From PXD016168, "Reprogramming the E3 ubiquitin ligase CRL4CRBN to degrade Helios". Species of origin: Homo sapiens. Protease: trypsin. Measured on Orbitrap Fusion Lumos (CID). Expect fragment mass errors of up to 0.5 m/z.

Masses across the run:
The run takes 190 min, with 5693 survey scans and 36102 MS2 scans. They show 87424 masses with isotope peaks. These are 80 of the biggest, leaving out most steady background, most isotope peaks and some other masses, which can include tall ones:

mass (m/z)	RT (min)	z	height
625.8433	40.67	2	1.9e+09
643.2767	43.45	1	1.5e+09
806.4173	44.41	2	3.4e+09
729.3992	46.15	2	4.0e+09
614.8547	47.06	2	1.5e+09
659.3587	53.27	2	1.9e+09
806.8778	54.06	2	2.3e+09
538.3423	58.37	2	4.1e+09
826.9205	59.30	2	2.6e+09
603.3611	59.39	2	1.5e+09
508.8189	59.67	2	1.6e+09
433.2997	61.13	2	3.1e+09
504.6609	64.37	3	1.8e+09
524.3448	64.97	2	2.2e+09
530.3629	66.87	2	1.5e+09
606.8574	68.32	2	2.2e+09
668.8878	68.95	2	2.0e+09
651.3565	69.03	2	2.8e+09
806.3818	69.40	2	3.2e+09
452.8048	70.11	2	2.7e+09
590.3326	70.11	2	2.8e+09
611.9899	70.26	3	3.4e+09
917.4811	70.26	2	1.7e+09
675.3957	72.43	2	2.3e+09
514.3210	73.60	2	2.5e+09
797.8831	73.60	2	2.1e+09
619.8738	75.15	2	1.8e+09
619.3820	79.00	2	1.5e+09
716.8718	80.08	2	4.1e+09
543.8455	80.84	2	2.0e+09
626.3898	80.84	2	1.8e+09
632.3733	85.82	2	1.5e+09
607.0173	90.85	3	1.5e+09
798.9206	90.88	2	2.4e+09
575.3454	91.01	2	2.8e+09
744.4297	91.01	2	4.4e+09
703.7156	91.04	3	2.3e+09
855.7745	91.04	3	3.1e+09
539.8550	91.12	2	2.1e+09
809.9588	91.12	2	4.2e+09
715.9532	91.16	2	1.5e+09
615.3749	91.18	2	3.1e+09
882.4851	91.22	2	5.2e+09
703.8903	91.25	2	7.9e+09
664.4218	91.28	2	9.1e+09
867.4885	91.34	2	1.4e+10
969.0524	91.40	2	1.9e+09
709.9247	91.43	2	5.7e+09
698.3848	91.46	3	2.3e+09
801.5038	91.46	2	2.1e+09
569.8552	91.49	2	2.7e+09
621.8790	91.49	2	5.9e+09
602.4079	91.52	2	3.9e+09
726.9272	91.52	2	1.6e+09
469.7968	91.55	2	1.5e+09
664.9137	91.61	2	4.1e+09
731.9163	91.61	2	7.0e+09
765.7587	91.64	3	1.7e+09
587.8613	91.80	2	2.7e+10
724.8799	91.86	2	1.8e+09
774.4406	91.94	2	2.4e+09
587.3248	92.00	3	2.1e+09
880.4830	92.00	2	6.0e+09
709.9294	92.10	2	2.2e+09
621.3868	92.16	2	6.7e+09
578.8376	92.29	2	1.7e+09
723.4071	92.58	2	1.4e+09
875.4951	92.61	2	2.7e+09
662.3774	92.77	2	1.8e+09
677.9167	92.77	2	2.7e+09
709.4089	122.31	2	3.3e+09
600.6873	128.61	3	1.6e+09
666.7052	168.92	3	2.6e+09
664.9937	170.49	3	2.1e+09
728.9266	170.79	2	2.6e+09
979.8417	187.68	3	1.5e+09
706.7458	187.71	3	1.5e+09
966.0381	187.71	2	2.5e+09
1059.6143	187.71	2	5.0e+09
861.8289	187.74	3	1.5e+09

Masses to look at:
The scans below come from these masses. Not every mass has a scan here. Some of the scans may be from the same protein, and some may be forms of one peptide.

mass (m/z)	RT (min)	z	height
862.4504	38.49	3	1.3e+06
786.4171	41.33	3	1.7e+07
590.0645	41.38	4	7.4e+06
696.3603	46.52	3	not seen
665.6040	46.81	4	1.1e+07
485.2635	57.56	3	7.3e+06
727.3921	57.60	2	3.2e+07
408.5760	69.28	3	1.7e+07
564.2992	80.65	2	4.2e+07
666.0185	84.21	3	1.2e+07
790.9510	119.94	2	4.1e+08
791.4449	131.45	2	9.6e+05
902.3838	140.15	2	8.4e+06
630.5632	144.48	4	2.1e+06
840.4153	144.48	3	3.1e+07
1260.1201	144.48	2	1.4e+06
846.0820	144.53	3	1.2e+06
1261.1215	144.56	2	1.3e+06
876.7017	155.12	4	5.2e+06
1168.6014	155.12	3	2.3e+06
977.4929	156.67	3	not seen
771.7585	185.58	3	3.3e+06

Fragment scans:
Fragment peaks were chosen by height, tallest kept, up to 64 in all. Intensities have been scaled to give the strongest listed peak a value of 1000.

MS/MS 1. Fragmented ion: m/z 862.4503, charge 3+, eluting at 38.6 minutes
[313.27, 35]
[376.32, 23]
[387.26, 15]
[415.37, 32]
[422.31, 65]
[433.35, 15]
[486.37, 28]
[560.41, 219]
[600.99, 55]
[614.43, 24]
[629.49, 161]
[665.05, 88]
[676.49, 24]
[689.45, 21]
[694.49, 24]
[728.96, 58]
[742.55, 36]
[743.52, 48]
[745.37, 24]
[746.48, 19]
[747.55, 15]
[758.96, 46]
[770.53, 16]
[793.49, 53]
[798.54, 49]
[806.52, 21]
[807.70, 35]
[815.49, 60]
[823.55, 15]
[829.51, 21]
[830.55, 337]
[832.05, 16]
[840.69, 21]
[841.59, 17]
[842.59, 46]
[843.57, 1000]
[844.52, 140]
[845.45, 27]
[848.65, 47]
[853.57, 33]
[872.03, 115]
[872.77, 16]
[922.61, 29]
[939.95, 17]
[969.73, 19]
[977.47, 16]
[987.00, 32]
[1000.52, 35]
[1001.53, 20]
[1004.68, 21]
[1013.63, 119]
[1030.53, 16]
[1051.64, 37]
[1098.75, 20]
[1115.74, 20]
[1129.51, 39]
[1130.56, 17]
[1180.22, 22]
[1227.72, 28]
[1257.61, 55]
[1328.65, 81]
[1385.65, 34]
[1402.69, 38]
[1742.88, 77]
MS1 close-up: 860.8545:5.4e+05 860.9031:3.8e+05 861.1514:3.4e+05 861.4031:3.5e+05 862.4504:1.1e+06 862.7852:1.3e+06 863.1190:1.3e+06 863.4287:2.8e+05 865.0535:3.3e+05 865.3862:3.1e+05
Sequence: ILEQEEEEEQAGK[TMT6plex]PGEPSK[TMT6plex] 0.99
Assignments:
[313.27, 35] = unassigned
[376.32, 23] = y1
[387.26, 15] = unassigned
[415.37, 32] = unassigned
[422.31, 65] = y6^2
[433.35, 15] = unassigned
[486.37, 28] = unassigned
[560.41, 219] = y3
[600.99, 55] = y7^2
[614.43, 24] = unassigned
[629.49, 161] = b10^2 or y8^2
[665.05, 88] = y9^2 or b11^2
[676.49, 24] = unassigned
[689.45, 21] = y4
[694.49, 24] = unassigned
[728.96, 58] = y10^2
[742.55, 36] = b6
[743.52, 48] = unassigned
[745.37, 24] = unassigned
[746.48, 19] = unassigned
[747.55, 15] = unassigned
[758.96, 46] = unassigned
[770.53, 16] = unassigned
[793.49, 53] = y11^2
[798.54, 49] = unassigned
[806.52, 21] = unassigned
[807.70, 35] = unassigned
[815.49, 60] = unassigned
[823.55, 15] = unassigned
[829.51, 21] = unassigned
[830.55, 337] = unassigned
[832.05, 16] = unassigned
[840.69, 21] = unassigned
[841.59, 17] = unassigned
[842.59, 46] = unassigned
[843.57, 1000] = y6
[844.52, 140] = y6 13C
[845.45, 27] = unassigned
[848.65, 47] = unassigned
[853.57, 33] = unassigned
[872.03, 115] = b13^2
[872.77, 16] = unassigned
[922.61, 29] = y13^2
[939.95, 17] = unassigned
[969.73, 19] = unassigned
[977.47, 16] = unassigned
[987.00, 32] = y14^2
[1000.52, 35] = b8
[1001.53, 20] = b8 13C
[1004.68, 21] = b16-H2O^2
[1013.63, 119] = b16^2
[1030.53, 16] = unassigned
[1051.64, 37] = y15^2
[1098.75, 20] = unassigned
[1115.74, 20] = y16^2
[1129.51, 39] = b9
[1130.56, 17] = b9 13C
[1180.22, 22] = y17^2
[1227.72, 28] = y18-H2O^2
[1257.61, 55] = b10
[1328.65, 81] = b11
[1385.65, 34] = b12
[1402.69, 38] = unassigned
[1742.88, 77] = b13

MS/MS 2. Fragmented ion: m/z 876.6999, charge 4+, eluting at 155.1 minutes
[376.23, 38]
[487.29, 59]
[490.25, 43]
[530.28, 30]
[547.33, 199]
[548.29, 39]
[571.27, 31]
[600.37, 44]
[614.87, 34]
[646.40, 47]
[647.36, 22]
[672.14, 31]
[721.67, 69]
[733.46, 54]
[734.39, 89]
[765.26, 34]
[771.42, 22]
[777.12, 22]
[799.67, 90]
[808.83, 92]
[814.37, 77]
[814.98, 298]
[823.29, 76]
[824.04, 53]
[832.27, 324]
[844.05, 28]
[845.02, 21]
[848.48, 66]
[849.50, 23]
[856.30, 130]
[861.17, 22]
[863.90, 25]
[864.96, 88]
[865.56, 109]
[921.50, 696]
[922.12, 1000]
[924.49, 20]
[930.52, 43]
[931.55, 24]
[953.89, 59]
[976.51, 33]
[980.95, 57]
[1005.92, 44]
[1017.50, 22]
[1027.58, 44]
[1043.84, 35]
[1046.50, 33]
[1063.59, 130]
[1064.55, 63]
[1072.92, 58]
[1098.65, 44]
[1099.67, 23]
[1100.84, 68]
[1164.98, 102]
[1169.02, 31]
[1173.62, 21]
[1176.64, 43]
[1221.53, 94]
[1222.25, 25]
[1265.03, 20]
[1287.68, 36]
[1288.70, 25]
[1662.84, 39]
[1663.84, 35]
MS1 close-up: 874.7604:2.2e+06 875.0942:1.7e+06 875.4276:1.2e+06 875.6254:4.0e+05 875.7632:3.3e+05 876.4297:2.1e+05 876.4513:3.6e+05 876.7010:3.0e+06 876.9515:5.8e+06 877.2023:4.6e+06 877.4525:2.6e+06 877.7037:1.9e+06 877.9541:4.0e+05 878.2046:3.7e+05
Sequence: [TMT6plex]-K[TMT6plex]YQDEYGVSSIIPNFQISQDSVGNSNR 0.99
Assignments:
[376.23, 38] = y3
[487.29, 59] = unassigned
[490.25, 43] = y4
[530.28, 30] = y5-NH3
[547.33, 199] = y5
[548.29, 39] = y5 13C
[571.27, 31] = unassigned
[600.37, 44] = unassigned
[614.87, 34] = unassigned
[646.40, 47] = y6
[647.36, 22] = y6 13C
[672.14, 31] = b7^2
[721.67, 69] = unassigned
[733.46, 54] = y7
[734.39, 89] = unassigned
[765.26, 34] = unassigned
[771.42, 22] = unassigned
[777.12, 22] = unassigned
[799.67, 90] = b10-H2O^2
[808.83, 92] = b10^2
[814.37, 77] = unassigned
[814.98, 298] = unassigned
[823.29, 76] = unassigned
[824.04, 53] = unassigned
[832.27, 324] = y15^2
[844.05, 28] = unassigned
[845.02, 21] = unassigned
[848.48, 66] = y8
[849.50, 23] = y8 13C
[856.30, 130] = b11-H2O^2
[861.17, 22] = unassigned
[863.90, 25] = unassigned
[864.96, 88] = b11^2
[865.56, 109] = unassigned
[921.50, 696] = b12^2
[922.12, 1000] = unassigned
[924.49, 20] = unassigned
[930.52, 43] = unassigned
[931.55, 24] = unassigned
[953.89, 59] = unassigned
[976.51, 33] = y9
[980.95, 57] = unassigned
[1005.92, 44] = unassigned
[1017.50, 22] = unassigned
[1027.58, 44] = unassigned
[1043.84, 35] = unassigned
[1046.50, 33] = y10-NH3
[1063.59, 130] = y10
[1064.55, 63] = y10 13C
[1072.92, 58] = unassigned
[1098.65, 44] = unassigned
[1099.67, 23] = unassigned
[1100.84, 68] = b15^2
[1164.98, 102] = b16^2
[1169.02, 31] = unassigned
[1173.62, 21] = unassigned
[1176.64, 43] = y11
[1221.53, 94] = b17^2
[1222.25, 25] = unassigned
[1265.03, 20] = b18^2
[1287.68, 36] = y12-NH3
[1288.70, 25] = y12-NH3 13C
[1662.84, 39] = y15
[1663.84, 35] = y15 13C

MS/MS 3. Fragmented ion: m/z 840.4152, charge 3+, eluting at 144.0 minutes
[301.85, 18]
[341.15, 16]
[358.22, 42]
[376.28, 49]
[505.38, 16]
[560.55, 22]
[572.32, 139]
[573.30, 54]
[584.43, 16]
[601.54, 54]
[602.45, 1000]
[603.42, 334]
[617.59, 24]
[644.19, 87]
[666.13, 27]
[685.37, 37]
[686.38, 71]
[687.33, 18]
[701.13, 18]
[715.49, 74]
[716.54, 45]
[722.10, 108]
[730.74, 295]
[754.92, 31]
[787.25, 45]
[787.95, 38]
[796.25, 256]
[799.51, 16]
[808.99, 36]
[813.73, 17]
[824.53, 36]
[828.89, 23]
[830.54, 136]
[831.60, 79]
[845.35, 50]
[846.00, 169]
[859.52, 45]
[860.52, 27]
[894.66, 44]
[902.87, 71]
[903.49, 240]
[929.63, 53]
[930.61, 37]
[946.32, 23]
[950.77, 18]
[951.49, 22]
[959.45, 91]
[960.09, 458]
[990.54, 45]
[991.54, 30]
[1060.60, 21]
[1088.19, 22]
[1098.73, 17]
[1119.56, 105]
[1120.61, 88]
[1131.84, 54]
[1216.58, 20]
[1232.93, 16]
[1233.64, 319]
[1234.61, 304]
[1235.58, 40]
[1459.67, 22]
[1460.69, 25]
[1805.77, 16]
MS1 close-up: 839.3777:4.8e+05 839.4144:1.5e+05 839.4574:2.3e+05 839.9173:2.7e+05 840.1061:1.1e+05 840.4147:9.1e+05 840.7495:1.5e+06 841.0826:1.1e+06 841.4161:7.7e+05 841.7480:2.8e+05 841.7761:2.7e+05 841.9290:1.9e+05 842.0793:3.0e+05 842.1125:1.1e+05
Sequence: [TMT6plex]-EIEEEMENPEMVDLPEK[TMT6plex] 0.99
Assignments:
[301.85, 18] = unassigned
[341.15, 16] = unassigned
[358.22, 42] = unassigned
[376.28, 49] = y1
[505.38, 16] = y2
[560.55, 22] = unassigned
[572.32, 139] = unassigned
[573.30, 54] = unassigned
[584.43, 16] = unassigned
[601.54, 54] = b3
[602.45, 1000] = y3
[603.42, 334] = y3 13C
[617.59, 24] = b8^2
[644.19, 87] = y9^2
[666.13, 27] = b9^2
[685.37, 37] = unassigned
[686.38, 71] = unassigned
[687.33, 18] = unassigned
[701.13, 18] = unassigned
[715.49, 74] = y4
[716.54, 45] = y4 13C
[722.10, 108] = unassigned
[730.74, 295] = b10^2
[754.92, 31] = unassigned
[787.25, 45] = unassigned
[787.95, 38] = unassigned
[796.25, 256] = b11^2
[799.51, 16] = unassigned
[808.99, 36] = unassigned
[813.73, 17] = unassigned
[824.53, 36] = unassigned
[828.89, 23] = unassigned
[830.54, 136] = y5
[831.60, 79] = y5 13C
[845.35, 50] = unassigned
[846.00, 169] = unassigned
[859.52, 45] = b5
[860.52, 27] = b5 13C
[894.66, 44] = unassigned
[902.87, 71] = unassigned
[903.49, 240] = unassigned
[929.63, 53] = y6
[930.61, 37] = y6 13C
[946.32, 23] = unassigned
[950.77, 18] = unassigned
[951.49, 22] = unassigned
[959.45, 91] = b14^2
[960.09, 458] = y14^2
[990.54, 45] = b6
[991.54, 30] = b6 13C
[1060.60, 21] = y7
[1088.19, 22] = unassigned
[1098.73, 17] = unassigned
[1119.56, 105] = b7
[1120.61, 88] = b7 13C
[1131.84, 54] = unassigned
[1216.58, 20] = b8-NH3
[1232.93, 16] = unassigned
[1233.64, 319] = b8
[1234.61, 304] = b8 13C
[1235.58, 40] = unassigned
[1459.67, 22] = b10
[1460.69, 25] = unassigned
[1805.77, 16] = unassigned

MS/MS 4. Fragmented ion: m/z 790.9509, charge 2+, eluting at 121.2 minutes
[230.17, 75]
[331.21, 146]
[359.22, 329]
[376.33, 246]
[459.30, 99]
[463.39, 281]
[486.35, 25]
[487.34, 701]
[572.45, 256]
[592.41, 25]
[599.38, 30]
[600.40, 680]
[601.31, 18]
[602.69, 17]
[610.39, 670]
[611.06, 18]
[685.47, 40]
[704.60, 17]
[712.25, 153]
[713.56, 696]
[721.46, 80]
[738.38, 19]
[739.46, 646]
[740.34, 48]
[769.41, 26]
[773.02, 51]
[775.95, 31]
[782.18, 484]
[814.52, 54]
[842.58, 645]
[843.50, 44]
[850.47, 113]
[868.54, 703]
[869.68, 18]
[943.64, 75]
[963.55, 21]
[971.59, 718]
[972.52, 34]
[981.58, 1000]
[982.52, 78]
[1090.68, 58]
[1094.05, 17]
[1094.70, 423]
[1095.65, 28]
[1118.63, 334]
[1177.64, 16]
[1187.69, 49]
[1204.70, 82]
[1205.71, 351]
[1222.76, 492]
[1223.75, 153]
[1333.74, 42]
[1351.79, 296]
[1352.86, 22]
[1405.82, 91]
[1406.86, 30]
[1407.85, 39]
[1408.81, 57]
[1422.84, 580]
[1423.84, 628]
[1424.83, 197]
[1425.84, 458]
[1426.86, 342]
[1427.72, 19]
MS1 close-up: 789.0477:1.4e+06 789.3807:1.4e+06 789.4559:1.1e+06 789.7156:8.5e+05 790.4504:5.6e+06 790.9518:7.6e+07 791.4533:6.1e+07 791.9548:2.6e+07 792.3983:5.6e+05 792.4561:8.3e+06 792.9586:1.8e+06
Sequence: [TMT6plex]-EQILEEFSK[TMT6plex] 0.99
Assignments:
[230.17, 75] = unassigned
[331.21, 146] = a1
[359.22, 329] = b1
[376.33, 246] = y1
[459.30, 99] = a2
[463.39, 281] = y2
[486.35, 25] = unassigned
[487.34, 701] = b2
[572.45, 256] = a3
[592.41, 25] = y3-H2O
[599.38, 30] = unassigned
[600.40, 680] = b3
[601.31, 18] = b3 13C
[602.69, 17] = unassigned
[610.39, 670] = y3
[611.06, 18] = unassigned
[685.47, 40] = a4
[704.60, 17] = unassigned
[712.25, 153] = unassigned
[713.56, 696] = b4
[721.46, 80] = y4-H2O
[738.38, 19] = unassigned
[739.46, 646] = y4
[740.34, 48] = y4 13C
[769.41, 26] = unassigned
[773.02, 51] = unassigned
[775.95, 31] = unassigned
[782.18, 484] = parent-H2O^2
[814.52, 54] = a5
[842.58, 645] = b5
[843.50, 44] = b5 13C
[850.47, 113] = y5-H2O
[868.54, 703] = y5
[869.68, 18] = y5 13C
[943.64, 75] = a6
[963.55, 21] = y6-H2O
[971.59, 718] = b6
[972.52, 34] = b6 13C
[981.58, 1000] = y6
[982.52, 78] = y6 13C
[1090.68, 58] = a7
[1094.05, 17] = unassigned
[1094.70, 423] = y7
[1095.65, 28] = y7 13C
[1118.63, 334] = b7
[1177.64, 16] = unassigned
[1187.69, 49] = b8-H2O
[1204.70, 82] = y8-H2O
[1205.71, 351] = b8
[1222.76, 492] = y8
[1223.75, 153] = y8 13C
[1333.74, 42] = unassigned
[1351.79, 296] = unassigned
[1352.86, 22] = unassigned
[1405.82, 91] = unassigned
[1406.86, 30] = unassigned
[1407.85, 39] = unassigned
[1408.81, 57] = unassigned
[1422.84, 580] = unassigned
[1423.84, 628] = unassigned
[1424.83, 197] = unassigned
[1425.84, 458] = unassigned
[1426.86, 342] = unassigned
[1427.72, 19] = unassigned

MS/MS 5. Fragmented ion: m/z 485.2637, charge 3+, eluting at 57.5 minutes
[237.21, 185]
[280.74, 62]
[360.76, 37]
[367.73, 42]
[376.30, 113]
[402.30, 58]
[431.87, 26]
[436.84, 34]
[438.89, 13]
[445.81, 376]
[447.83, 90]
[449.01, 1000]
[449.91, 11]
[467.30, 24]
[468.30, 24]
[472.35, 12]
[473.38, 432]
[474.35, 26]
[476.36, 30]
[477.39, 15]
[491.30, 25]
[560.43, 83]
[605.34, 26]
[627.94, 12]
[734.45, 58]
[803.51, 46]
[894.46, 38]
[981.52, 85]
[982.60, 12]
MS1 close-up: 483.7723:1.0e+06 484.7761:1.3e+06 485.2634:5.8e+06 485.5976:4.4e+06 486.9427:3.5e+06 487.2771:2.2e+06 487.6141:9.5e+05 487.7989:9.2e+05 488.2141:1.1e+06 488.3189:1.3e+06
Sequence: [TMT6plex]-VFEEC[Carbamidomethyl]SPK[TMT6plex] 0.99
Assignments:
[237.21, 185] = y2^2
[280.74, 62] = y3^2
[360.76, 37] = y4^2
[367.73, 42] = b4^2
[376.30, 113] = y1
[402.30, 58] = unassigned
[431.87, 26] = unassigned
[436.84, 34] = unassigned
[438.89, 13] = unassigned
[445.81, 376] = unassigned
[447.83, 90] = b5^2
[449.01, 1000] = unassigned
[449.91, 11] = unassigned
[467.30, 24] = unassigned
[468.30, 24] = unassigned
[472.35, 12] = unassigned
[473.38, 432] = y2
[474.35, 26] = y2 13C
[476.36, 30] = b2
[477.39, 15] = unassigned
[491.30, 25] = b6^2
[560.43, 83] = y3
[605.34, 26] = b3
[627.94, 12] = unassigned
[734.45, 58] = b4
[803.51, 46] = unassigned
[894.46, 38] = b5
[981.52, 85] = b6
[982.60, 12] = b6 13C

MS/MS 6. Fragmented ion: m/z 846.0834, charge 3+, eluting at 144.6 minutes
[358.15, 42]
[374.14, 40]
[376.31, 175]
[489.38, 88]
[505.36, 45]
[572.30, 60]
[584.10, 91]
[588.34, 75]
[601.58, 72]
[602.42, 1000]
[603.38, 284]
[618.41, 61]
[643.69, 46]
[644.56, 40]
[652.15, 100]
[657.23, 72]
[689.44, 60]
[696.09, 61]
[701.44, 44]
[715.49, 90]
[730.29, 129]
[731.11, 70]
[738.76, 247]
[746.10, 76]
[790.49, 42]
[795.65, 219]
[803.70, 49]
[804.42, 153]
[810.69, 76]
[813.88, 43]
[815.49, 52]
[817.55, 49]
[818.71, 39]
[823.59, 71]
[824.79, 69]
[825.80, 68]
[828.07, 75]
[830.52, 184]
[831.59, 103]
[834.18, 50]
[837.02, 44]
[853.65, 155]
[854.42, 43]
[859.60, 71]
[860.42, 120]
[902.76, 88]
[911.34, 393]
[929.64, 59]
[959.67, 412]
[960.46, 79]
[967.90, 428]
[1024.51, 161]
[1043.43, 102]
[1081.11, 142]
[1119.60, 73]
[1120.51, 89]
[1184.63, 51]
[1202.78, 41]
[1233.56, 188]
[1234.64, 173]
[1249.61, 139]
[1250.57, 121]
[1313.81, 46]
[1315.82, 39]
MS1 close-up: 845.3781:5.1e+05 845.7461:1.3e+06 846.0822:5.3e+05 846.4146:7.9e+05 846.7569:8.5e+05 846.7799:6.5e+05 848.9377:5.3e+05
Against scan 3, the neutral mass is about 17.00 Da heavier. Recurring here: scan 3's b5, b7, y1, y2, y3, y4, y5 and y6. Shifted by that mass, divided by the ion's charge: scan 3's b11^2 to 804.42, b14^2 to 967.90.
Sequence: [TMT6plex]-EIEEEMEN[Deamidated]PEM[Oxidation]VDLPEK[TMT6plex] 0.75; alternatively [TMT6plex]-EIEEEMENPEM[Oxidation]VDLPEK[TMT6plex] at M+1 0.10
A deamidated peptide is hard to tell from a heavier isotope of the unmodified one.
Assignments for the leading candidate:
[358.15, 42] = unassigned
[374.14, 40] = unassigned
[376.31, 175] = y1
[489.38, 88] = unassigned
[505.36, 45] = y2
[572.30, 60] = unassigned
[584.10, 91] = unassigned
[588.34, 75] = unassigned
[601.58, 72] = unassigned
[602.42, 1000] = y3
[603.38, 284] = unassigned
[618.41, 61] = unassigned
[643.69, 46] = unassigned
[644.56, 40] = unassigned
[652.15, 100] = y9^2
[657.23, 72] = unassigned
[689.44, 60] = unassigned
[696.09, 61] = unassigned
[701.44, 44] = unassigned
[715.49, 90] = y4
[730.29, 129] = b4
[731.11, 70] = b4 13C
[738.76, 247] = unassigned
[746.10, 76] = unassigned
[790.49, 42] = unassigned
[795.65, 219] = b11-H2O^2
[803.70, 49] = unassigned
[804.42, 153] = b11^2
[810.69, 76] = unassigned
[813.88, 43] = unassigned
[815.49, 52] = unassigned
[817.55, 49] = unassigned
[818.71, 39] = unassigned
[823.59, 71] = unassigned
[824.79, 69] = unassigned
[825.80, 68] = unassigned
[828.07, 75] = unassigned
[830.52, 184] = y5
[831.59, 103] = y5 13C
[834.18, 50] = unassigned
[837.02, 44] = unassigned
[853.65, 155] = unassigned
[854.42, 43] = unassigned
[859.60, 71] = b5
[860.42, 120] = unassigned
[902.76, 88] = unassigned
[911.34, 393] = b13^2
[929.64, 59] = y6
[959.67, 412] = unassigned
[960.46, 79] = unassigned
[967.90, 428] = b14^2
[1024.51, 161] = unassigned
[1043.43, 102] = unassigned
[1081.11, 142] = b16^2
[1119.60, 73] = b7
[1120.51, 89] = unassigned
[1184.63, 51] = unassigned
[1202.78, 41] = unassigned
[1233.56, 188] = unassigned
[1234.64, 173] = unassigned
[1249.61, 139] = unassigned
[1250.57, 121] = unassigned
[1313.81, 46] = unassigned
[1315.82, 39] = unassigned

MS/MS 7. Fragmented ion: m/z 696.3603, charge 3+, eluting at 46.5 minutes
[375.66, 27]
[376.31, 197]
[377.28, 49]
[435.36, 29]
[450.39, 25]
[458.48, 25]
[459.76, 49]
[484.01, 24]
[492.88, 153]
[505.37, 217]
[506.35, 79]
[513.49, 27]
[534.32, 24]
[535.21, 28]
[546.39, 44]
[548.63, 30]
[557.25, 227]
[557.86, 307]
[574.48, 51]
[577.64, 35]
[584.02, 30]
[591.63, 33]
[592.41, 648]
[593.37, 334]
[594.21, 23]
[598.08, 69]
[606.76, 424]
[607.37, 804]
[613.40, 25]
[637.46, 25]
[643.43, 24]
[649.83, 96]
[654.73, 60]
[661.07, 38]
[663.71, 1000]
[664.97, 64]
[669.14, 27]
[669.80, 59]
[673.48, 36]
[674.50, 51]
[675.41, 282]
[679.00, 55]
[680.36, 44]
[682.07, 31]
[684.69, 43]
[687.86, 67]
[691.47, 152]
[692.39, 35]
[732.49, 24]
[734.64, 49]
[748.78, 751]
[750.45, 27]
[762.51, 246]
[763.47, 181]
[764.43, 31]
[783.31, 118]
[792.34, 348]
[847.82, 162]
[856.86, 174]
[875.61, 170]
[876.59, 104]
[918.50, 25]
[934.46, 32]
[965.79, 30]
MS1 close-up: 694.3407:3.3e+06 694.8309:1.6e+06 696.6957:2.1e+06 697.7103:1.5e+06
Sequence: [TMT6plex]-NSDHGEDEVIAVSEK[TMT6plex] 0.99
Assignments:
[375.66, 27] = unassigned
[376.31, 197] = y1
[377.28, 49] = y1 13C
[435.36, 29] = unassigned
[450.39, 25] = unassigned
[458.48, 25] = unassigned
[459.76, 49] = unassigned
[484.01, 24] = unassigned
[492.88, 153] = b7^2
[505.37, 217] = y2
[506.35, 79] = y2 13C
[513.49, 27] = unassigned
[534.32, 24] = unassigned
[535.21, 28] = unassigned
[546.39, 44] = b3
[548.63, 30] = unassigned
[557.25, 227] = b8^2
[557.86, 307] = unassigned
[574.48, 51] = unassigned
[577.64, 35] = unassigned
[584.02, 30] = unassigned
[591.63, 33] = unassigned
[592.41, 648] = y3
[593.37, 334] = y3 13C
[594.21, 23] = unassigned
[598.08, 69] = unassigned
[606.76, 424] = b9^2
[607.37, 804] = unassigned
[613.40, 25] = unassigned
[637.46, 25] = unassigned
[643.43, 24] = unassigned
[649.83, 96] = unassigned
[654.73, 60] = unassigned
[661.07, 38] = unassigned
[663.71, 1000] = b10^2
[664.97, 64] = unassigned
[669.14, 27] = unassigned
[669.80, 59] = unassigned
[673.48, 36] = y4-H2O
[674.50, 51] = unassigned
[675.41, 282] = unassigned
[679.00, 55] = unassigned
[680.36, 44] = unassigned
[682.07, 31] = unassigned
[684.69, 43] = unassigned
[687.86, 67] = unassigned
[691.47, 152] = y4
[692.39, 35] = y4 13C
[732.49, 24] = unassigned
[734.64, 49] = unassigned
[748.78, 751] = b12^2
[750.45, 27] = unassigned
[762.51, 246] = y5
[763.47, 181] = unassigned
[764.43, 31] = unassigned
[783.31, 118] = unassigned
[792.34, 348] = b13^2
[847.82, 162] = unassigned
[856.86, 174] = b14^2
[875.61, 170] = y6
[876.59, 104] = y6 13C
[918.50, 25] = unassigned
[934.46, 32] = unassigned
[965.79, 30] = unassigned

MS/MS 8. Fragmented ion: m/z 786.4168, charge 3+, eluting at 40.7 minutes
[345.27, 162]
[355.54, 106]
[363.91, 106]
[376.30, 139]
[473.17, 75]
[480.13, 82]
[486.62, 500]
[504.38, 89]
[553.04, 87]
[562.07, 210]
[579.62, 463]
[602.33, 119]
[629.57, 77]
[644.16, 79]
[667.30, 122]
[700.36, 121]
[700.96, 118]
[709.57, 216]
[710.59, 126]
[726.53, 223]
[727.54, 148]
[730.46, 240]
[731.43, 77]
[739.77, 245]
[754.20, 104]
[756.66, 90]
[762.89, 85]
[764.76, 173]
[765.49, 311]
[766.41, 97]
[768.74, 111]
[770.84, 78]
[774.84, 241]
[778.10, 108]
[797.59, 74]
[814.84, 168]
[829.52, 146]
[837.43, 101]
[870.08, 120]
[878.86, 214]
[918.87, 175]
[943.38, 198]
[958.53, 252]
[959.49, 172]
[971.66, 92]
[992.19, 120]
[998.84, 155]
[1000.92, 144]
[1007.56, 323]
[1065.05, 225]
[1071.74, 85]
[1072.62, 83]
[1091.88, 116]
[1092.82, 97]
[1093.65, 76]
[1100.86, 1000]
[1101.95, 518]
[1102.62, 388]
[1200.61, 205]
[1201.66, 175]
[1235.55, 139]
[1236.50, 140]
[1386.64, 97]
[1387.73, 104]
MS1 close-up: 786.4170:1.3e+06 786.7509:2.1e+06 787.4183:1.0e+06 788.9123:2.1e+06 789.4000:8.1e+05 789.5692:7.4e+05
Sequence: [TMT6plex]-DQEQVELEGESSAPPRK[TMT6plex] 0.99
Assignments:
[345.27, 162] = b1
[355.54, 106] = unassigned
[363.91, 106] = y4^2
[376.30, 139] = y1
[473.17, 75] = b2
[480.13, 82] = unassigned
[486.62, 500] = y7^2
[504.38, 89] = unassigned
[553.04, 87] = unassigned
[562.07, 210] = unassigned
[579.62, 463] = y9^2
[602.33, 119] = b3
[629.57, 77] = unassigned
[644.16, 79] = y10^2
[667.30, 122] = unassigned
[700.36, 121] = y11^2
[700.96, 118] = unassigned
[709.57, 216] = unassigned
[710.59, 126] = unassigned
[726.53, 223] = y4
[727.54, 148] = unassigned
[730.46, 240] = b4
[731.43, 77] = b4 13C
[739.77, 245] = unassigned
[754.20, 104] = unassigned
[756.66, 90] = unassigned
[762.89, 85] = unassigned
[764.76, 173] = unassigned
[765.49, 311] = unassigned
[766.41, 97] = unassigned
[768.74, 111] = unassigned
[770.84, 78] = unassigned
[774.84, 241] = unassigned
[778.10, 108] = unassigned
[797.59, 74] = y5
[814.84, 168] = y13^2
[829.52, 146] = b5
[837.43, 101] = unassigned
[870.08, 120] = unassigned
[878.86, 214] = y14^2
[918.87, 175] = unassigned
[943.38, 198] = y15^2
[958.53, 252] = b6
[959.49, 172] = b6 13C
[971.66, 92] = y7
[992.19, 120] = unassigned
[998.84, 155] = unassigned
[1000.92, 144] = unassigned
[1007.56, 323] = unassigned
[1065.05, 225] = unassigned
[1071.74, 85] = b7
[1072.62, 83] = unassigned
[1091.88, 116] = unassigned
[1092.82, 97] = unassigned
[1093.65, 76] = unassigned
[1100.86, 1000] = y8
[1101.95, 518] = y8 13C
[1102.62, 388] = unassigned
[1200.61, 205] = b8
[1201.66, 175] = b8 13C
[1235.55, 139] = unassigned
[1236.50, 140] = unassigned
[1386.64, 97] = b10
[1387.73, 104] = b10 13C

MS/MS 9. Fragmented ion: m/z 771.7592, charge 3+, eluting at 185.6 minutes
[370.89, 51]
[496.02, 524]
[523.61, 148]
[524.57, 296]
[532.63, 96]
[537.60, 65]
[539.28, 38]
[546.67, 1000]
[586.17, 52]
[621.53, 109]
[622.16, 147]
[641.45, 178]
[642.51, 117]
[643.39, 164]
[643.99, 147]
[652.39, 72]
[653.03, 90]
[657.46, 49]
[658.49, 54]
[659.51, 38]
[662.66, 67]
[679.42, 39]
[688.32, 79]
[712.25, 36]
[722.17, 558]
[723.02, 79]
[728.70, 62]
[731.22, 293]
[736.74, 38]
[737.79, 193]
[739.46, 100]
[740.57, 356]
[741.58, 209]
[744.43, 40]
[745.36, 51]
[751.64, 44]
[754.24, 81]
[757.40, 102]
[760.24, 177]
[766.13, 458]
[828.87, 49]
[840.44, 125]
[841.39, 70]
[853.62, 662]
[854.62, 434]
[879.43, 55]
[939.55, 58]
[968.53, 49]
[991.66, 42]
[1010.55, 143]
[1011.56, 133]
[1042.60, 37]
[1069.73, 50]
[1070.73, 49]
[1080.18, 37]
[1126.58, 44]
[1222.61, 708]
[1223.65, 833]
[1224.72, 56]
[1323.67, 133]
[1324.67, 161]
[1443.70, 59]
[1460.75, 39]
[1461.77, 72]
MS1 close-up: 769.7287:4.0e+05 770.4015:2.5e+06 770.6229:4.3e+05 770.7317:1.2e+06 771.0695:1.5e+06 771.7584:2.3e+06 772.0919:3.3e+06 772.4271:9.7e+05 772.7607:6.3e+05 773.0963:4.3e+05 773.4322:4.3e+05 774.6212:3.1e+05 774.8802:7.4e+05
Sequence: [TMT6plex]-ALLNVIHTPDAVTSLC[Carbamidomethyl]FGR 0.99
Assignments:
[370.89, 51] = unassigned
[496.02, 524] = b7^2
[523.61, 148] = unassigned
[524.57, 296] = unassigned
[532.63, 96] = unassigned
[537.60, 65] = unassigned
[539.28, 38] = y4
[546.67, 1000] = b8^2
[586.17, 52] = unassigned
[621.53, 109] = unassigned
[622.16, 147] = unassigned
[641.45, 178] = b4
[642.51, 117] = unassigned
[643.39, 164] = b10-H2O^2
[643.99, 147] = unassigned
[652.39, 72] = unassigned
[653.03, 90] = unassigned
[657.46, 49] = unassigned
[658.49, 54] = unassigned
[659.51, 38] = unassigned
[662.66, 67] = unassigned
[679.42, 39] = unassigned
[688.32, 79] = unassigned
[712.25, 36] = unassigned
[722.17, 558] = unassigned
[723.02, 79] = unassigned
[728.70, 62] = unassigned
[731.22, 293] = y13^2
[736.74, 38] = unassigned
[737.79, 193] = b12^2
[739.46, 100] = y6
[740.57, 356] = b5
[741.58, 209] = b5 13C
[744.43, 40] = unassigned
[745.36, 51] = unassigned
[751.64, 44] = unassigned
[754.24, 81] = unassigned
[757.40, 102] = unassigned
[760.24, 177] = unassigned
[766.13, 458] = parent-H2O^3
[828.87, 49] = unassigned
[840.44, 125] = y7
[841.39, 70] = y7 13C
[853.62, 662] = b6
[854.62, 434] = b6 13C
[879.43, 55] = unassigned
[939.55, 58] = y8
[968.53, 49] = unassigned
[991.66, 42] = unassigned
[1010.55, 143] = y9
[1011.56, 133] = unassigned
[1042.60, 37] = unassigned
[1069.73, 50] = unassigned
[1070.73, 49] = unassigned
[1080.18, 37] = unassigned
[1126.58, 44] = unassigned
[1222.61, 708] = y11
[1223.65, 833] = unassigned
[1224.72, 56] = unassigned
[1323.67, 133] = y12
[1324.67, 161] = unassigned
[1443.70, 59] = y13-NH3
[1460.75, 39] = y13
[1461.77, 72] = unassigned

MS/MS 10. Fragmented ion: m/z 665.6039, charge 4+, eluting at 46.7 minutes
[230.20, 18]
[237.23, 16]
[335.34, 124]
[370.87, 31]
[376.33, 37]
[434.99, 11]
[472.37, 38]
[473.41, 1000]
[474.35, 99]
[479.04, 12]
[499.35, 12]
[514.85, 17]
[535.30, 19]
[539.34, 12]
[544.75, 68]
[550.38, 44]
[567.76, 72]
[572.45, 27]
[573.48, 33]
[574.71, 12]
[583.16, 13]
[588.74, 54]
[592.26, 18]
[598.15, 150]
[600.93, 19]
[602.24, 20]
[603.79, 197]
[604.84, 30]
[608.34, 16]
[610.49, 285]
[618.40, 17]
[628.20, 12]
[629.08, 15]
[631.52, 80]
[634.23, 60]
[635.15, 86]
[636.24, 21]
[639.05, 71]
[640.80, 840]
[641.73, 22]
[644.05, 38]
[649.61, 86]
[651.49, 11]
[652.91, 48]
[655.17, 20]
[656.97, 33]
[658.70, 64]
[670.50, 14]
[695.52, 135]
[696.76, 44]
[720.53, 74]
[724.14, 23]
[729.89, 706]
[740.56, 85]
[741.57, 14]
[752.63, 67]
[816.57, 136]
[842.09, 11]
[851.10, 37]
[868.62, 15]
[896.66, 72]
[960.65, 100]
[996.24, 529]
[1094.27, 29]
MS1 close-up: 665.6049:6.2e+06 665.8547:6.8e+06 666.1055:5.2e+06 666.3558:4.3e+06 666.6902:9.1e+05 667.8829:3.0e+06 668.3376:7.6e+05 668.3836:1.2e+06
Sequence: [TMT6plex]-QSPFHGNHAAINQC[Carbamidomethyl]QAPVPK[TMT6plex] 0.99
Assignments:
[230.20, 18] = unassigned
[237.23, 16] = unassigned
[335.34, 124] = y4^2
[370.87, 31] = y5^2
[376.33, 37] = y1
[434.99, 11] = unassigned
[472.37, 38] = unassigned
[473.41, 1000] = y2
[474.35, 99] = y2 13C
[479.04, 12] = unassigned
[499.35, 12] = unassigned
[514.85, 17] = unassigned
[535.30, 19] = unassigned
[539.34, 12] = unassigned
[544.75, 68] = unassigned
[550.38, 44] = unassigned
[567.76, 72] = b8^2
[572.45, 27] = y3
[573.48, 33] = unassigned
[574.71, 12] = unassigned
[583.16, 13] = unassigned
[588.74, 54] = unassigned
[592.26, 18] = unassigned
[598.15, 150] = b14^3
[600.93, 19] = unassigned
[602.24, 20] = unassigned
[603.79, 197] = b9^2
[604.84, 30] = unassigned
[608.34, 16] = unassigned
[610.49, 285] = unassigned
[618.40, 17] = unassigned
[628.20, 12] = unassigned
[629.08, 15] = unassigned
[631.52, 80] = unassigned
[634.23, 60] = unassigned
[635.15, 86] = unassigned
[636.24, 21] = unassigned
[639.05, 71] = b10^2
[640.80, 840] = b15^3
[641.73, 22] = unassigned
[644.05, 38] = unassigned
[649.61, 86] = unassigned
[651.49, 11] = unassigned
[652.91, 48] = unassigned
[655.17, 20] = unassigned
[656.97, 33] = unassigned
[658.70, 64] = unassigned
[670.50, 14] = unassigned
[695.52, 135] = b11^2
[696.76, 44] = unassigned
[720.53, 74] = unassigned
[724.14, 23] = unassigned
[729.89, 706] = b18^3
[740.56, 85] = y5
[741.57, 14] = y5 13C
[752.63, 67] = b12^2
[816.57, 136] = b13^2
[842.09, 11] = unassigned
[851.10, 37] = unassigned
[868.62, 15] = unassigned
[896.66, 72] = b14^2
[960.65, 100] = b15^2
[996.24, 529] = b16^2
[1094.27, 29] = b18^2

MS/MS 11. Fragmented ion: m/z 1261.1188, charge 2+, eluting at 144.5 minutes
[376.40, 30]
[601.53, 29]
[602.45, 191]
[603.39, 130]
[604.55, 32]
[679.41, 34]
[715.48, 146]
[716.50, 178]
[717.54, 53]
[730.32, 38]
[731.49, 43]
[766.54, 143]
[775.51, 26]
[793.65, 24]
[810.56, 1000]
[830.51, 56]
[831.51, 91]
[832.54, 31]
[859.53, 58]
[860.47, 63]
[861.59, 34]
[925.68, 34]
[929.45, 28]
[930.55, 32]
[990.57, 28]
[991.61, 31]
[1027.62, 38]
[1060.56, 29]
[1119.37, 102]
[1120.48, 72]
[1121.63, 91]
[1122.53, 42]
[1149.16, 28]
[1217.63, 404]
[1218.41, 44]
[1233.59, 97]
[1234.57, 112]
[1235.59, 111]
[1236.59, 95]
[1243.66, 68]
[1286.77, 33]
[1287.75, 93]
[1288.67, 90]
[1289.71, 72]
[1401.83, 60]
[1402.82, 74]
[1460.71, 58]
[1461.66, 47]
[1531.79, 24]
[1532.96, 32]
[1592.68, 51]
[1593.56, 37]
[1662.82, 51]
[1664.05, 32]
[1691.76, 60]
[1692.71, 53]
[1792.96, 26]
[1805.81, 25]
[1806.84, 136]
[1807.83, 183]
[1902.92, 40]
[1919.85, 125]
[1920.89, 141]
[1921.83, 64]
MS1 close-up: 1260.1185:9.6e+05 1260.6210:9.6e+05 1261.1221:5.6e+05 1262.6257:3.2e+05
Sequence: [TMT6plex]-EIEEEMEN[Deamidated]PEMVDLPEK[TMT6plex] at M+1 0.90
Assignments:
[376.40, 30] = y1
[601.53, 29] = b3
[602.45, 191] = y3
[603.39, 130] = unassigned
[604.55, 32] = unassigned
[679.41, 34] = unassigned
[715.48, 146] = y4
[716.50, 178] = unassigned
[717.54, 53] = unassigned
[730.32, 38] = b4
[731.49, 43] = unassigned
[766.54, 143] = unassigned
[775.51, 26] = unassigned
[793.65, 24] = unassigned
[810.56, 1000] = unassigned
[830.51, 56] = y5
[831.51, 91] = a5 or y12^2
[832.54, 31] = unassigned
[859.53, 58] = b5
[860.47, 63] = unassigned
[861.59, 34] = unassigned
[925.68, 34] = unassigned
[929.45, 28] = y6
[930.55, 32] = unassigned
[990.57, 28] = b6
[991.61, 31] = unassigned
[1027.62, 38] = unassigned
[1060.56, 29] = y7
[1119.37, 102] = b7
[1120.48, 72] = b7 13C
[1121.63, 91] = unassigned
[1122.53, 42] = unassigned
[1149.16, 28] = unassigned
[1217.63, 404] = b8-NH3
[1218.41, 44] = unassigned
[1233.59, 97] = unassigned
[1234.57, 112] = b8
[1235.59, 111] = unassigned
[1236.59, 95] = unassigned
[1243.66, 68] = unassigned
[1286.77, 33] = y9
[1287.75, 93] = unassigned
[1288.67, 90] = unassigned
[1289.71, 72] = unassigned
[1401.83, 60] = y10
[1402.82, 74] = unassigned
[1460.71, 58] = b10
[1461.66, 47] = b10 13C
[1531.79, 24] = unassigned
[1532.96, 32] = unassigned
[1592.68, 51] = unassigned
[1593.56, 37] = unassigned
[1662.82, 51] = a12
[1664.05, 32] = unassigned
[1691.76, 60] = unassigned
[1692.71, 53] = unassigned
[1792.96, 26] = unassigned
[1805.81, 25] = b13
[1806.84, 136] = unassigned
[1807.83, 183] = unassigned
[1902.92, 40] = y14-NH3
[1919.85, 125] = y14
[1920.89, 141] = y14 13C
[1921.83, 64] = unassigned

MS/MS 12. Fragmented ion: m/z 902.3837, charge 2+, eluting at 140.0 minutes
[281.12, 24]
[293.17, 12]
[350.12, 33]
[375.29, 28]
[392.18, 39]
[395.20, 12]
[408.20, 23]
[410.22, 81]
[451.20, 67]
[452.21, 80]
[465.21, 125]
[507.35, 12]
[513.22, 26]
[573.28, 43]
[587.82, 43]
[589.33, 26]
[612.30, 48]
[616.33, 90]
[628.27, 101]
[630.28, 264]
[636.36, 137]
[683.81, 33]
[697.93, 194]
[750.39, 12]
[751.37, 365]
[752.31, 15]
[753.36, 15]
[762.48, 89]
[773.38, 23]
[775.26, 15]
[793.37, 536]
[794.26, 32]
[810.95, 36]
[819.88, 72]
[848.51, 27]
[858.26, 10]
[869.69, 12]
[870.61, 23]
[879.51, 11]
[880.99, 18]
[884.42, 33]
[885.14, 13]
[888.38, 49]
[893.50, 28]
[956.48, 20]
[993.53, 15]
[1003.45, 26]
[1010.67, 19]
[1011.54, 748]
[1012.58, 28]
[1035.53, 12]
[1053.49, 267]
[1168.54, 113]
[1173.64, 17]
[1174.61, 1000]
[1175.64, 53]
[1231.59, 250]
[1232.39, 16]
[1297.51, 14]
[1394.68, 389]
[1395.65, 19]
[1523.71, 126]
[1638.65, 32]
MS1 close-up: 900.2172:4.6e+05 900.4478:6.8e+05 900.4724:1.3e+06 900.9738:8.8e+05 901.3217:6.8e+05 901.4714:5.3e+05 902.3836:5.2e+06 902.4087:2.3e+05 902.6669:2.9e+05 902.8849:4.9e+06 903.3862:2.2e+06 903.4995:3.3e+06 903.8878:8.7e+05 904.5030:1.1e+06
Sequence: [TMT6plex]-GGYEDPYYGYEDF 0.99
Assignments:
[281.12, 24] = y2
[293.17, 12] = unassigned
[350.12, 33] = unassigned
[375.29, 28] = unassigned
[392.18, 39] = y3-H2O
[395.20, 12] = unassigned
[408.20, 23] = unassigned
[410.22, 81] = y3
[451.20, 67] = unassigned
[452.21, 80] = unassigned
[465.21, 125] = unassigned
[507.35, 12] = b3
[513.22, 26] = unassigned
[573.28, 43] = y4
[587.82, 43] = unassigned
[589.33, 26] = unassigned
[612.30, 48] = y5-H2O
[616.33, 90] = unassigned
[628.27, 101] = unassigned
[630.28, 264] = y5
[636.36, 137] = b4
[683.81, 33] = unassigned
[697.93, 194] = unassigned
[750.39, 12] = unassigned
[751.37, 365] = b5
[752.31, 15] = b5 13C
[753.36, 15] = unassigned
[762.48, 89] = unassigned
[773.38, 23] = unassigned
[775.26, 15] = unassigned
[793.37, 536] = y6
[794.26, 32] = y6 13C
[810.95, 36] = unassigned
[819.88, 72] = unassigned
[848.51, 27] = b6
[858.26, 10] = unassigned
[869.69, 12] = unassigned
[870.61, 23] = unassigned
[879.51, 11] = unassigned
[880.99, 18] = unassigned
[884.42, 33] = unassigned
[885.14, 13] = unassigned
[888.38, 49] = unassigned
[893.50, 28] = parent-H2O^2
[956.48, 20] = unassigned
[993.53, 15] = b7-H2O
[1003.45, 26] = unassigned
[1010.67, 19] = unassigned
[1011.54, 748] = b7
[1012.58, 28] = b7 13C
[1035.53, 12] = unassigned
[1053.49, 267] = y8
[1168.54, 113] = y9
[1173.64, 17] = unassigned
[1174.61, 1000] = b8
[1175.64, 53] = b8 13C
[1231.59, 250] = b9
[1232.39, 16] = b9 13C
[1297.51, 14] = unassigned
[1394.68, 389] = b10
[1395.65, 19] = b10 13C
[1523.71, 126] = b11
[1638.65, 32] = b12

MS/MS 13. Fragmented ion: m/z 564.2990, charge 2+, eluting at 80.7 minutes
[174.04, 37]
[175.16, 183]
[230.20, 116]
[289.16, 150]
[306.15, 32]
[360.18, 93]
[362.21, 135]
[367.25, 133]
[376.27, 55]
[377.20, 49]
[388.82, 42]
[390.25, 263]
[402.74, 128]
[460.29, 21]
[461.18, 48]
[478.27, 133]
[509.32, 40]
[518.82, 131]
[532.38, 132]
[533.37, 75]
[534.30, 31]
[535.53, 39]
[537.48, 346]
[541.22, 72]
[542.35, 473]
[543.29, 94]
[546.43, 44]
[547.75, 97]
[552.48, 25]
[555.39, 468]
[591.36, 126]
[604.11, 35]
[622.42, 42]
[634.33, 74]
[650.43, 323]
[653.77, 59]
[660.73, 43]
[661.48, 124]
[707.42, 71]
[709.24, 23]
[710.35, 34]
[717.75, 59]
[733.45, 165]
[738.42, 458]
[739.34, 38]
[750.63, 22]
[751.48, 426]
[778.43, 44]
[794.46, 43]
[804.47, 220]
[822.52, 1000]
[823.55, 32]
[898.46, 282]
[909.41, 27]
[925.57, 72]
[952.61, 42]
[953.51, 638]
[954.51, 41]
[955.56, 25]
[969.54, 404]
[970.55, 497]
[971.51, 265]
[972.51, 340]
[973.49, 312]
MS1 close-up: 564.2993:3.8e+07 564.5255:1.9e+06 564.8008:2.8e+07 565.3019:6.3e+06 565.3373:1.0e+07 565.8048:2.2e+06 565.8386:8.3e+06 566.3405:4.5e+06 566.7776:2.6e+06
Sequence: [TMT6plex]-C[Carbamidomethyl]FLTAMR 0.99
Assignments:
[174.04, 37] = unassigned
[175.16, 183] = y1
[230.20, 116] = unassigned
[289.16, 150] = y2-NH3
[306.15, 32] = y2
[360.18, 93] = y3-NH3
[362.21, 135] = a1
[367.25, 133] = unassigned
[376.27, 55] = unassigned
[377.20, 49] = y3
[388.82, 42] = unassigned
[390.25, 263] = b1
[402.74, 128] = unassigned
[460.29, 21] = y4-H2O
[461.18, 48] = y4-NH3
[478.27, 133] = y4
[509.32, 40] = a2
[518.82, 131] = unassigned
[532.38, 132] = unassigned
[533.37, 75] = unassigned
[534.30, 31] = unassigned
[535.53, 39] = unassigned
[537.48, 346] = b2
[541.22, 72] = unassigned
[542.35, 473] = unassigned
[543.29, 94] = unassigned
[546.43, 44] = unassigned
[547.75, 97] = unassigned
[552.48, 25] = unassigned
[555.39, 468] = parent-H2O^2
[591.36, 126] = y5
[604.11, 35] = unassigned
[622.42, 42] = a3
[634.33, 74] = unassigned
[650.43, 323] = b3
[653.77, 59] = unassigned
[660.73, 43] = unassigned
[661.48, 124] = unassigned
[707.42, 71] = unassigned
[709.24, 23] = unassigned
[710.35, 34] = unassigned
[717.75, 59] = unassigned
[733.45, 165] = b4-H2O
[738.42, 458] = y6
[739.34, 38] = y6 13C
[750.63, 22] = unassigned
[751.48, 426] = b4
[778.43, 44] = unassigned
[794.46, 43] = a5
[804.47, 220] = b5-H2O
[822.52, 1000] = b5
[823.55, 32] = b5 13C
[898.46, 282] = unassigned
[909.41, 27] = unassigned
[925.57, 72] = a6
[952.61, 42] = unassigned
[953.51, 638] = b6
[954.51, 41] = b6 13C
[955.56, 25] = unassigned
[969.54, 404] = unassigned
[970.55, 497] = unassigned
[971.51, 265] = unassigned
[972.51, 340] = unassigned
[973.49, 312] = unassigned

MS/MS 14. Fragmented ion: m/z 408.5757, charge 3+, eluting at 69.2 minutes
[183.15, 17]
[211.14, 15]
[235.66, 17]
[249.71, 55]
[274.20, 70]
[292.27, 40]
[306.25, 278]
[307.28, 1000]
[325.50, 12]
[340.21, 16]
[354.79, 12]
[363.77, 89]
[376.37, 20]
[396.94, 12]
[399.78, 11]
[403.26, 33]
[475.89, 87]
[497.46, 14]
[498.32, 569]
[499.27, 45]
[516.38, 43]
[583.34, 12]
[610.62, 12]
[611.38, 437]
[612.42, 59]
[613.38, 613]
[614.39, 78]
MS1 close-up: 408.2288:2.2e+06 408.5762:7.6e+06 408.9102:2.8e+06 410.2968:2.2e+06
Sequence: [TMT6plex]-MHIPLEVR 0.99
Assignments:
[183.15, 17] = unassigned
[211.14, 15] = unassigned
[235.66, 17] = unassigned
[249.71, 55] = unassigned
[274.20, 70] = y2
[292.27, 40] = unassigned
[306.25, 278] = b3^2
[307.28, 1000] = y5^2
[325.50, 12] = unassigned
[340.21, 16] = unassigned
[354.79, 12] = unassigned
[363.77, 89] = y6^2
[376.37, 20] = unassigned
[396.94, 12] = unassigned
[399.78, 11] = unassigned
[403.26, 33] = y3
[475.89, 87] = b6^2
[497.46, 14] = unassigned
[498.32, 569] = b2
[499.27, 45] = unassigned
[516.38, 43] = y4
[583.34, 12] = unassigned
[610.62, 12] = unassigned
[611.38, 437] = b3
[612.42, 59] = b3 13C
[613.38, 613] = y5
[614.39, 78] = y5 13C

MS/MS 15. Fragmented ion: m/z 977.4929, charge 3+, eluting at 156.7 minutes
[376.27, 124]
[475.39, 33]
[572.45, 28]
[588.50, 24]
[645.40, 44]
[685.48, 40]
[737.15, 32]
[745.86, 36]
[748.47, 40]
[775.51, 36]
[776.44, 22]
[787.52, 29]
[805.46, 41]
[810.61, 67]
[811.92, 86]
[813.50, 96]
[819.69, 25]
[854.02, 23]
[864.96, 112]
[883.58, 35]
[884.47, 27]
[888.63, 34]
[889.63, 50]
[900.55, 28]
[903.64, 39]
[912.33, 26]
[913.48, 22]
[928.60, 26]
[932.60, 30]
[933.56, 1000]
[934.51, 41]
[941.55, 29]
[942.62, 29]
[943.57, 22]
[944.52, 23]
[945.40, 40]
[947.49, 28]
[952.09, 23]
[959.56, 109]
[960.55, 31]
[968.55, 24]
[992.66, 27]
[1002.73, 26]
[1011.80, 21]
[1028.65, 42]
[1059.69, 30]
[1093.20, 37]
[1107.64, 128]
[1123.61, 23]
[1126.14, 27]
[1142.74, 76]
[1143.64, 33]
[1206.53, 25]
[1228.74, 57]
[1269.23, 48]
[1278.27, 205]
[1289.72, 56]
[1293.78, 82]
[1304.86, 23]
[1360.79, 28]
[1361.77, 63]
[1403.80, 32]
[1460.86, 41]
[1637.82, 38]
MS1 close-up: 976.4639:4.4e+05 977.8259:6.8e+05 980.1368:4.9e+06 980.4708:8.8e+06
Sequence: [TMT6plex]-AEAALQSQNFNSFSVDDEC[Carbamidomethyl]LVK[TMT6plex] 0.99
Assignments:
[376.27, 124] = y1
[475.39, 33] = y2
[572.45, 28] = b4
[588.50, 24] = y3
[645.40, 44] = unassigned
[685.48, 40] = b5
[737.15, 32] = unassigned
[745.86, 36] = unassigned
[748.47, 40] = y4
[775.51, 36] = unassigned
[776.44, 22] = unassigned
[787.52, 29] = unassigned
[805.46, 41] = unassigned
[810.61, 67] = unassigned
[811.92, 86] = unassigned
[813.50, 96] = b6
[819.69, 25] = unassigned
[854.02, 23] = b14-H2O^2
[864.96, 112] = unassigned
[883.58, 35] = b7-NH3
[884.47, 27] = unassigned
[888.63, 34] = unassigned
[889.63, 50] = unassigned
[900.55, 28] = b7
[903.64, 39] = unassigned
[912.33, 26] = unassigned
[913.48, 22] = unassigned
[928.60, 26] = unassigned
[932.60, 30] = unassigned
[933.56, 1000] = unassigned
[934.51, 41] = unassigned
[941.55, 29] = unassigned
[942.62, 29] = unassigned
[943.57, 22] = unassigned
[944.52, 23] = unassigned
[945.40, 40] = unassigned
[947.49, 28] = unassigned
[952.09, 23] = y14^2
[959.56, 109] = unassigned
[960.55, 31] = unassigned
[968.55, 24] = unassigned
[992.66, 27] = y6
[1002.73, 26] = unassigned
[1011.80, 21] = unassigned
[1028.65, 42] = b8
[1059.69, 30] = y16^2
[1093.20, 37] = unassigned
[1107.64, 128] = y7
[1123.61, 23] = y17^2
[1126.14, 27] = unassigned
[1142.74, 76] = b9
[1143.64, 33] = b9 13C
[1206.53, 25] = unassigned
[1228.74, 57] = b20^2
[1269.23, 48] = unassigned
[1278.27, 205] = b21^2
[1289.72, 56] = b10
[1293.78, 82] = y9
[1304.86, 23] = unassigned
[1360.79, 28] = unassigned
[1361.77, 63] = unassigned
[1403.80, 32] = b11
[1460.86, 41] = unassigned
[1637.82, 38] = b13

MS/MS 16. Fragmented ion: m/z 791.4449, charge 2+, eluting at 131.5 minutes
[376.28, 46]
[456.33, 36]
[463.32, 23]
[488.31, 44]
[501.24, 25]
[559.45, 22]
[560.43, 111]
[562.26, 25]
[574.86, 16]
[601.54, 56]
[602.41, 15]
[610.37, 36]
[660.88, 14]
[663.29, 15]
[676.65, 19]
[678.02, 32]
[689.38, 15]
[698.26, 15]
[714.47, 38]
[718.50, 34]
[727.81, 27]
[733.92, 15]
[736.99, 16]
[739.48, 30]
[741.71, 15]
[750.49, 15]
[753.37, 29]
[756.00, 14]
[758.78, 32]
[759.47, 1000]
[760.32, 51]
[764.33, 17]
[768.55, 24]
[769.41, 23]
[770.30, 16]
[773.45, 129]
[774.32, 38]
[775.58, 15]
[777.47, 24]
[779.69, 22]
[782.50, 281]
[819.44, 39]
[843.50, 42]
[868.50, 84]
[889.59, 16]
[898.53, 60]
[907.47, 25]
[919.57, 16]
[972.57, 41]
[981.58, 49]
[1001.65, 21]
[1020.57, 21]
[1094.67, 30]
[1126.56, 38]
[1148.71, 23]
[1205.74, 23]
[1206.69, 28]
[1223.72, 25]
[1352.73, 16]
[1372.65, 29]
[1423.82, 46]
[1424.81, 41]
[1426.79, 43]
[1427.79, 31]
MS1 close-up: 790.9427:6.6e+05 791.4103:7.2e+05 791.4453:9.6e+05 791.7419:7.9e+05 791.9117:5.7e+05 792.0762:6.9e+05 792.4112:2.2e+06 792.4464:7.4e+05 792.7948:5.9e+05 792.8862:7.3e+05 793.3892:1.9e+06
Relative to scan 4, the neutral mass is about 0.99 Da heavier. Recurring here: scan 4's y1, y2, y3, y4, y5, y6 and y7.
Sequence: [TMT6plex]-EQ[Deamidated]ILEEFSK[TMT6plex] 0.98
Assignments:
[376.28, 46] = y1
[456.33, 36] = unassigned
[463.32, 23] = y2
[488.31, 44] = b2
[501.24, 25] = unassigned
[559.45, 22] = unassigned
[560.43, 111] = unassigned
[562.26, 25] = unassigned
[574.86, 16] = unassigned
[601.54, 56] = unassigned
[602.41, 15] = unassigned
[610.37, 36] = y3
[660.88, 14] = unassigned
[663.29, 15] = unassigned
[676.65, 19] = unassigned
[678.02, 32] = unassigned
[689.38, 15] = unassigned
[698.26, 15] = unassigned
[714.47, 38] = b4
[718.50, 34] = unassigned
[727.81, 27] = unassigned
[733.92, 15] = unassigned
[736.99, 16] = unassigned
[739.48, 30] = y4
[741.71, 15] = unassigned
[750.49, 15] = unassigned
[753.37, 29] = unassigned
[756.00, 14] = unassigned
[758.78, 32] = unassigned
[759.47, 1000] = unassigned
[760.32, 51] = unassigned
[764.33, 17] = unassigned
[768.55, 24] = unassigned
[769.41, 23] = unassigned
[770.30, 16] = unassigned
[773.45, 129] = unassigned
[774.32, 38] = unassigned
[775.58, 15] = unassigned
[777.47, 24] = unassigned
[779.69, 22] = unassigned
[782.50, 281] = parent-H2O^2
[819.44, 39] = unassigned
[843.50, 42] = b5
[868.50, 84] = y5
[889.59, 16] = unassigned
[898.53, 60] = unassigned
[907.47, 25] = unassigned
[919.57, 16] = unassigned
[972.57, 41] = b6
[981.58, 49] = y6
[1001.65, 21] = unassigned
[1020.57, 21] = unassigned
[1094.67, 30] = y7
[1126.56, 38] = unassigned
[1148.71, 23] = unassigned
[1205.74, 23] = y8-H2O
[1206.69, 28] = unassigned
[1223.72, 25] = y8
[1352.73, 16] = unassigned
[1372.65, 29] = unassigned
[1423.82, 46] = unassigned
[1424.81, 41] = unassigned
[1426.79, 43] = unassigned
[1427.79, 31] = unassigned

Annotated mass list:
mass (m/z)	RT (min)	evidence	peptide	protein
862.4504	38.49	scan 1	ILEQEEEEEQAGK[TMT6plex]PGEPSK[TMT6plex]	SRRT
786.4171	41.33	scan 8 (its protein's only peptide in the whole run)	[TMT6plex]-DQEQVELEGESSAPPRK[TMT6plex]	DDA1 (rests on one peptide)
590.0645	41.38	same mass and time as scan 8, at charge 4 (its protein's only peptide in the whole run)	[TMT6plex]-DQEQVELEGESSAPPRK[TMT6plex]	DDA1 (rests on one peptide)
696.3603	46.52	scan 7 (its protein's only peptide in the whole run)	[TMT6plex]-NSDHGEDEVIAVSEK[TMT6plex]	ARID5B (rests on one peptide)
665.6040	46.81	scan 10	[TMT6plex]-QSPFHGNHAAINQC[Carbamidomethyl]QAPVPK[TMT6plex]	FAM117B
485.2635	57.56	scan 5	[TMT6plex]-VFEEC[Carbamidomethyl]SPK[TMT6plex]	FAM117B
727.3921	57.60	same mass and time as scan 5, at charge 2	[TMT6plex]-VFEEC[Carbamidomethyl]SPK[TMT6plex]	FAM117B
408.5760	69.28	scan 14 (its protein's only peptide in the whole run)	[TMT6plex]-MHIPLEVR	CMTR2 (rests on one peptide)
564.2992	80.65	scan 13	[TMT6plex]-C[Carbamidomethyl]FLTAMR	RNF138
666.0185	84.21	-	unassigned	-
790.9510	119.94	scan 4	[TMT6plex]-EQILEEFSK[TMT6plex]	SYNCRIP
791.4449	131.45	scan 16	[TMT6plex]-EQ[Deamidated]ILEEFSK[TMT6plex]	SYNCRIP
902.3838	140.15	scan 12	[TMT6plex]-GGYEDPYYGYEDF	SYNCRIP
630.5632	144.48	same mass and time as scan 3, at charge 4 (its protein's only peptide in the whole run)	[TMT6plex]-EIEEEMENPEMVDLPEK[TMT6plex]	MTA1 (rests on one peptide)
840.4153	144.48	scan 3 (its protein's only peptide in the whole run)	[TMT6plex]-EIEEEMENPEMVDLPEK[TMT6plex]	MTA1 (rests on one peptide)
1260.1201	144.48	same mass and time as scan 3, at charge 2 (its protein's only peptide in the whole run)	[TMT6plex]-EIEEEMENPEMVDLPEK[TMT6plex]	MTA1 (rests on one peptide)
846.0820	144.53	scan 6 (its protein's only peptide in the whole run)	[TMT6plex]-EIEEEMEN[Deamidated]PEM[Oxidation]VDLPEK[TMT6plex] (uncertain)	MTA1 (rests on one peptide)
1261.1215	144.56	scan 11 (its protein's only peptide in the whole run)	[TMT6plex]-EIEEEMEN[Deamidated]PEMVDLPEK[TMT6plex] at M+1	MTA1 (rests on one peptide)
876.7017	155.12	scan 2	[TMT6plex]-K[TMT6plex]YQDEYGVSSIIPNFQISQDSVGNSNR	RNF138
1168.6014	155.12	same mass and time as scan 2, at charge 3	[TMT6plex]-K[TMT6plex]YQDEYGVSSIIPNFQISQDSVGNSNR	RNF138
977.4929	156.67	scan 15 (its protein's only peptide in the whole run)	[TMT6plex]-AEAALQSQNFNSFSVDDEC[Carbamidomethyl]LVK[TMT6plex]	TTC39B (rests on one peptide)
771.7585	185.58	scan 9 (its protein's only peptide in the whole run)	[TMT6plex]-ALLNVIHTPDAVTSLC[Carbamidomethyl]FGR	BBS1 (rests on one peptide)

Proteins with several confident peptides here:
- Scans 2 and 13: 2 peptides of E3 ubiquitin-protein ligase RNF138 (RNF138, Q8WVD3). These scans cover residues 42-48 and 107-133 of its 245 residues.
- Scans 4, 12 and 16: 2 peptides of Heterogeneous nuclear ribonucleoprotein Q (SYNCRIP, O60506). These scans cover residues 257-265 and 479-491 of its 623 residues.
- Scans 5 and 10: 2 peptides of Protein FAM117B (FAM117B, Q6P1L5). These scans cover residues 306-325 and 479-486 of its 589 residues.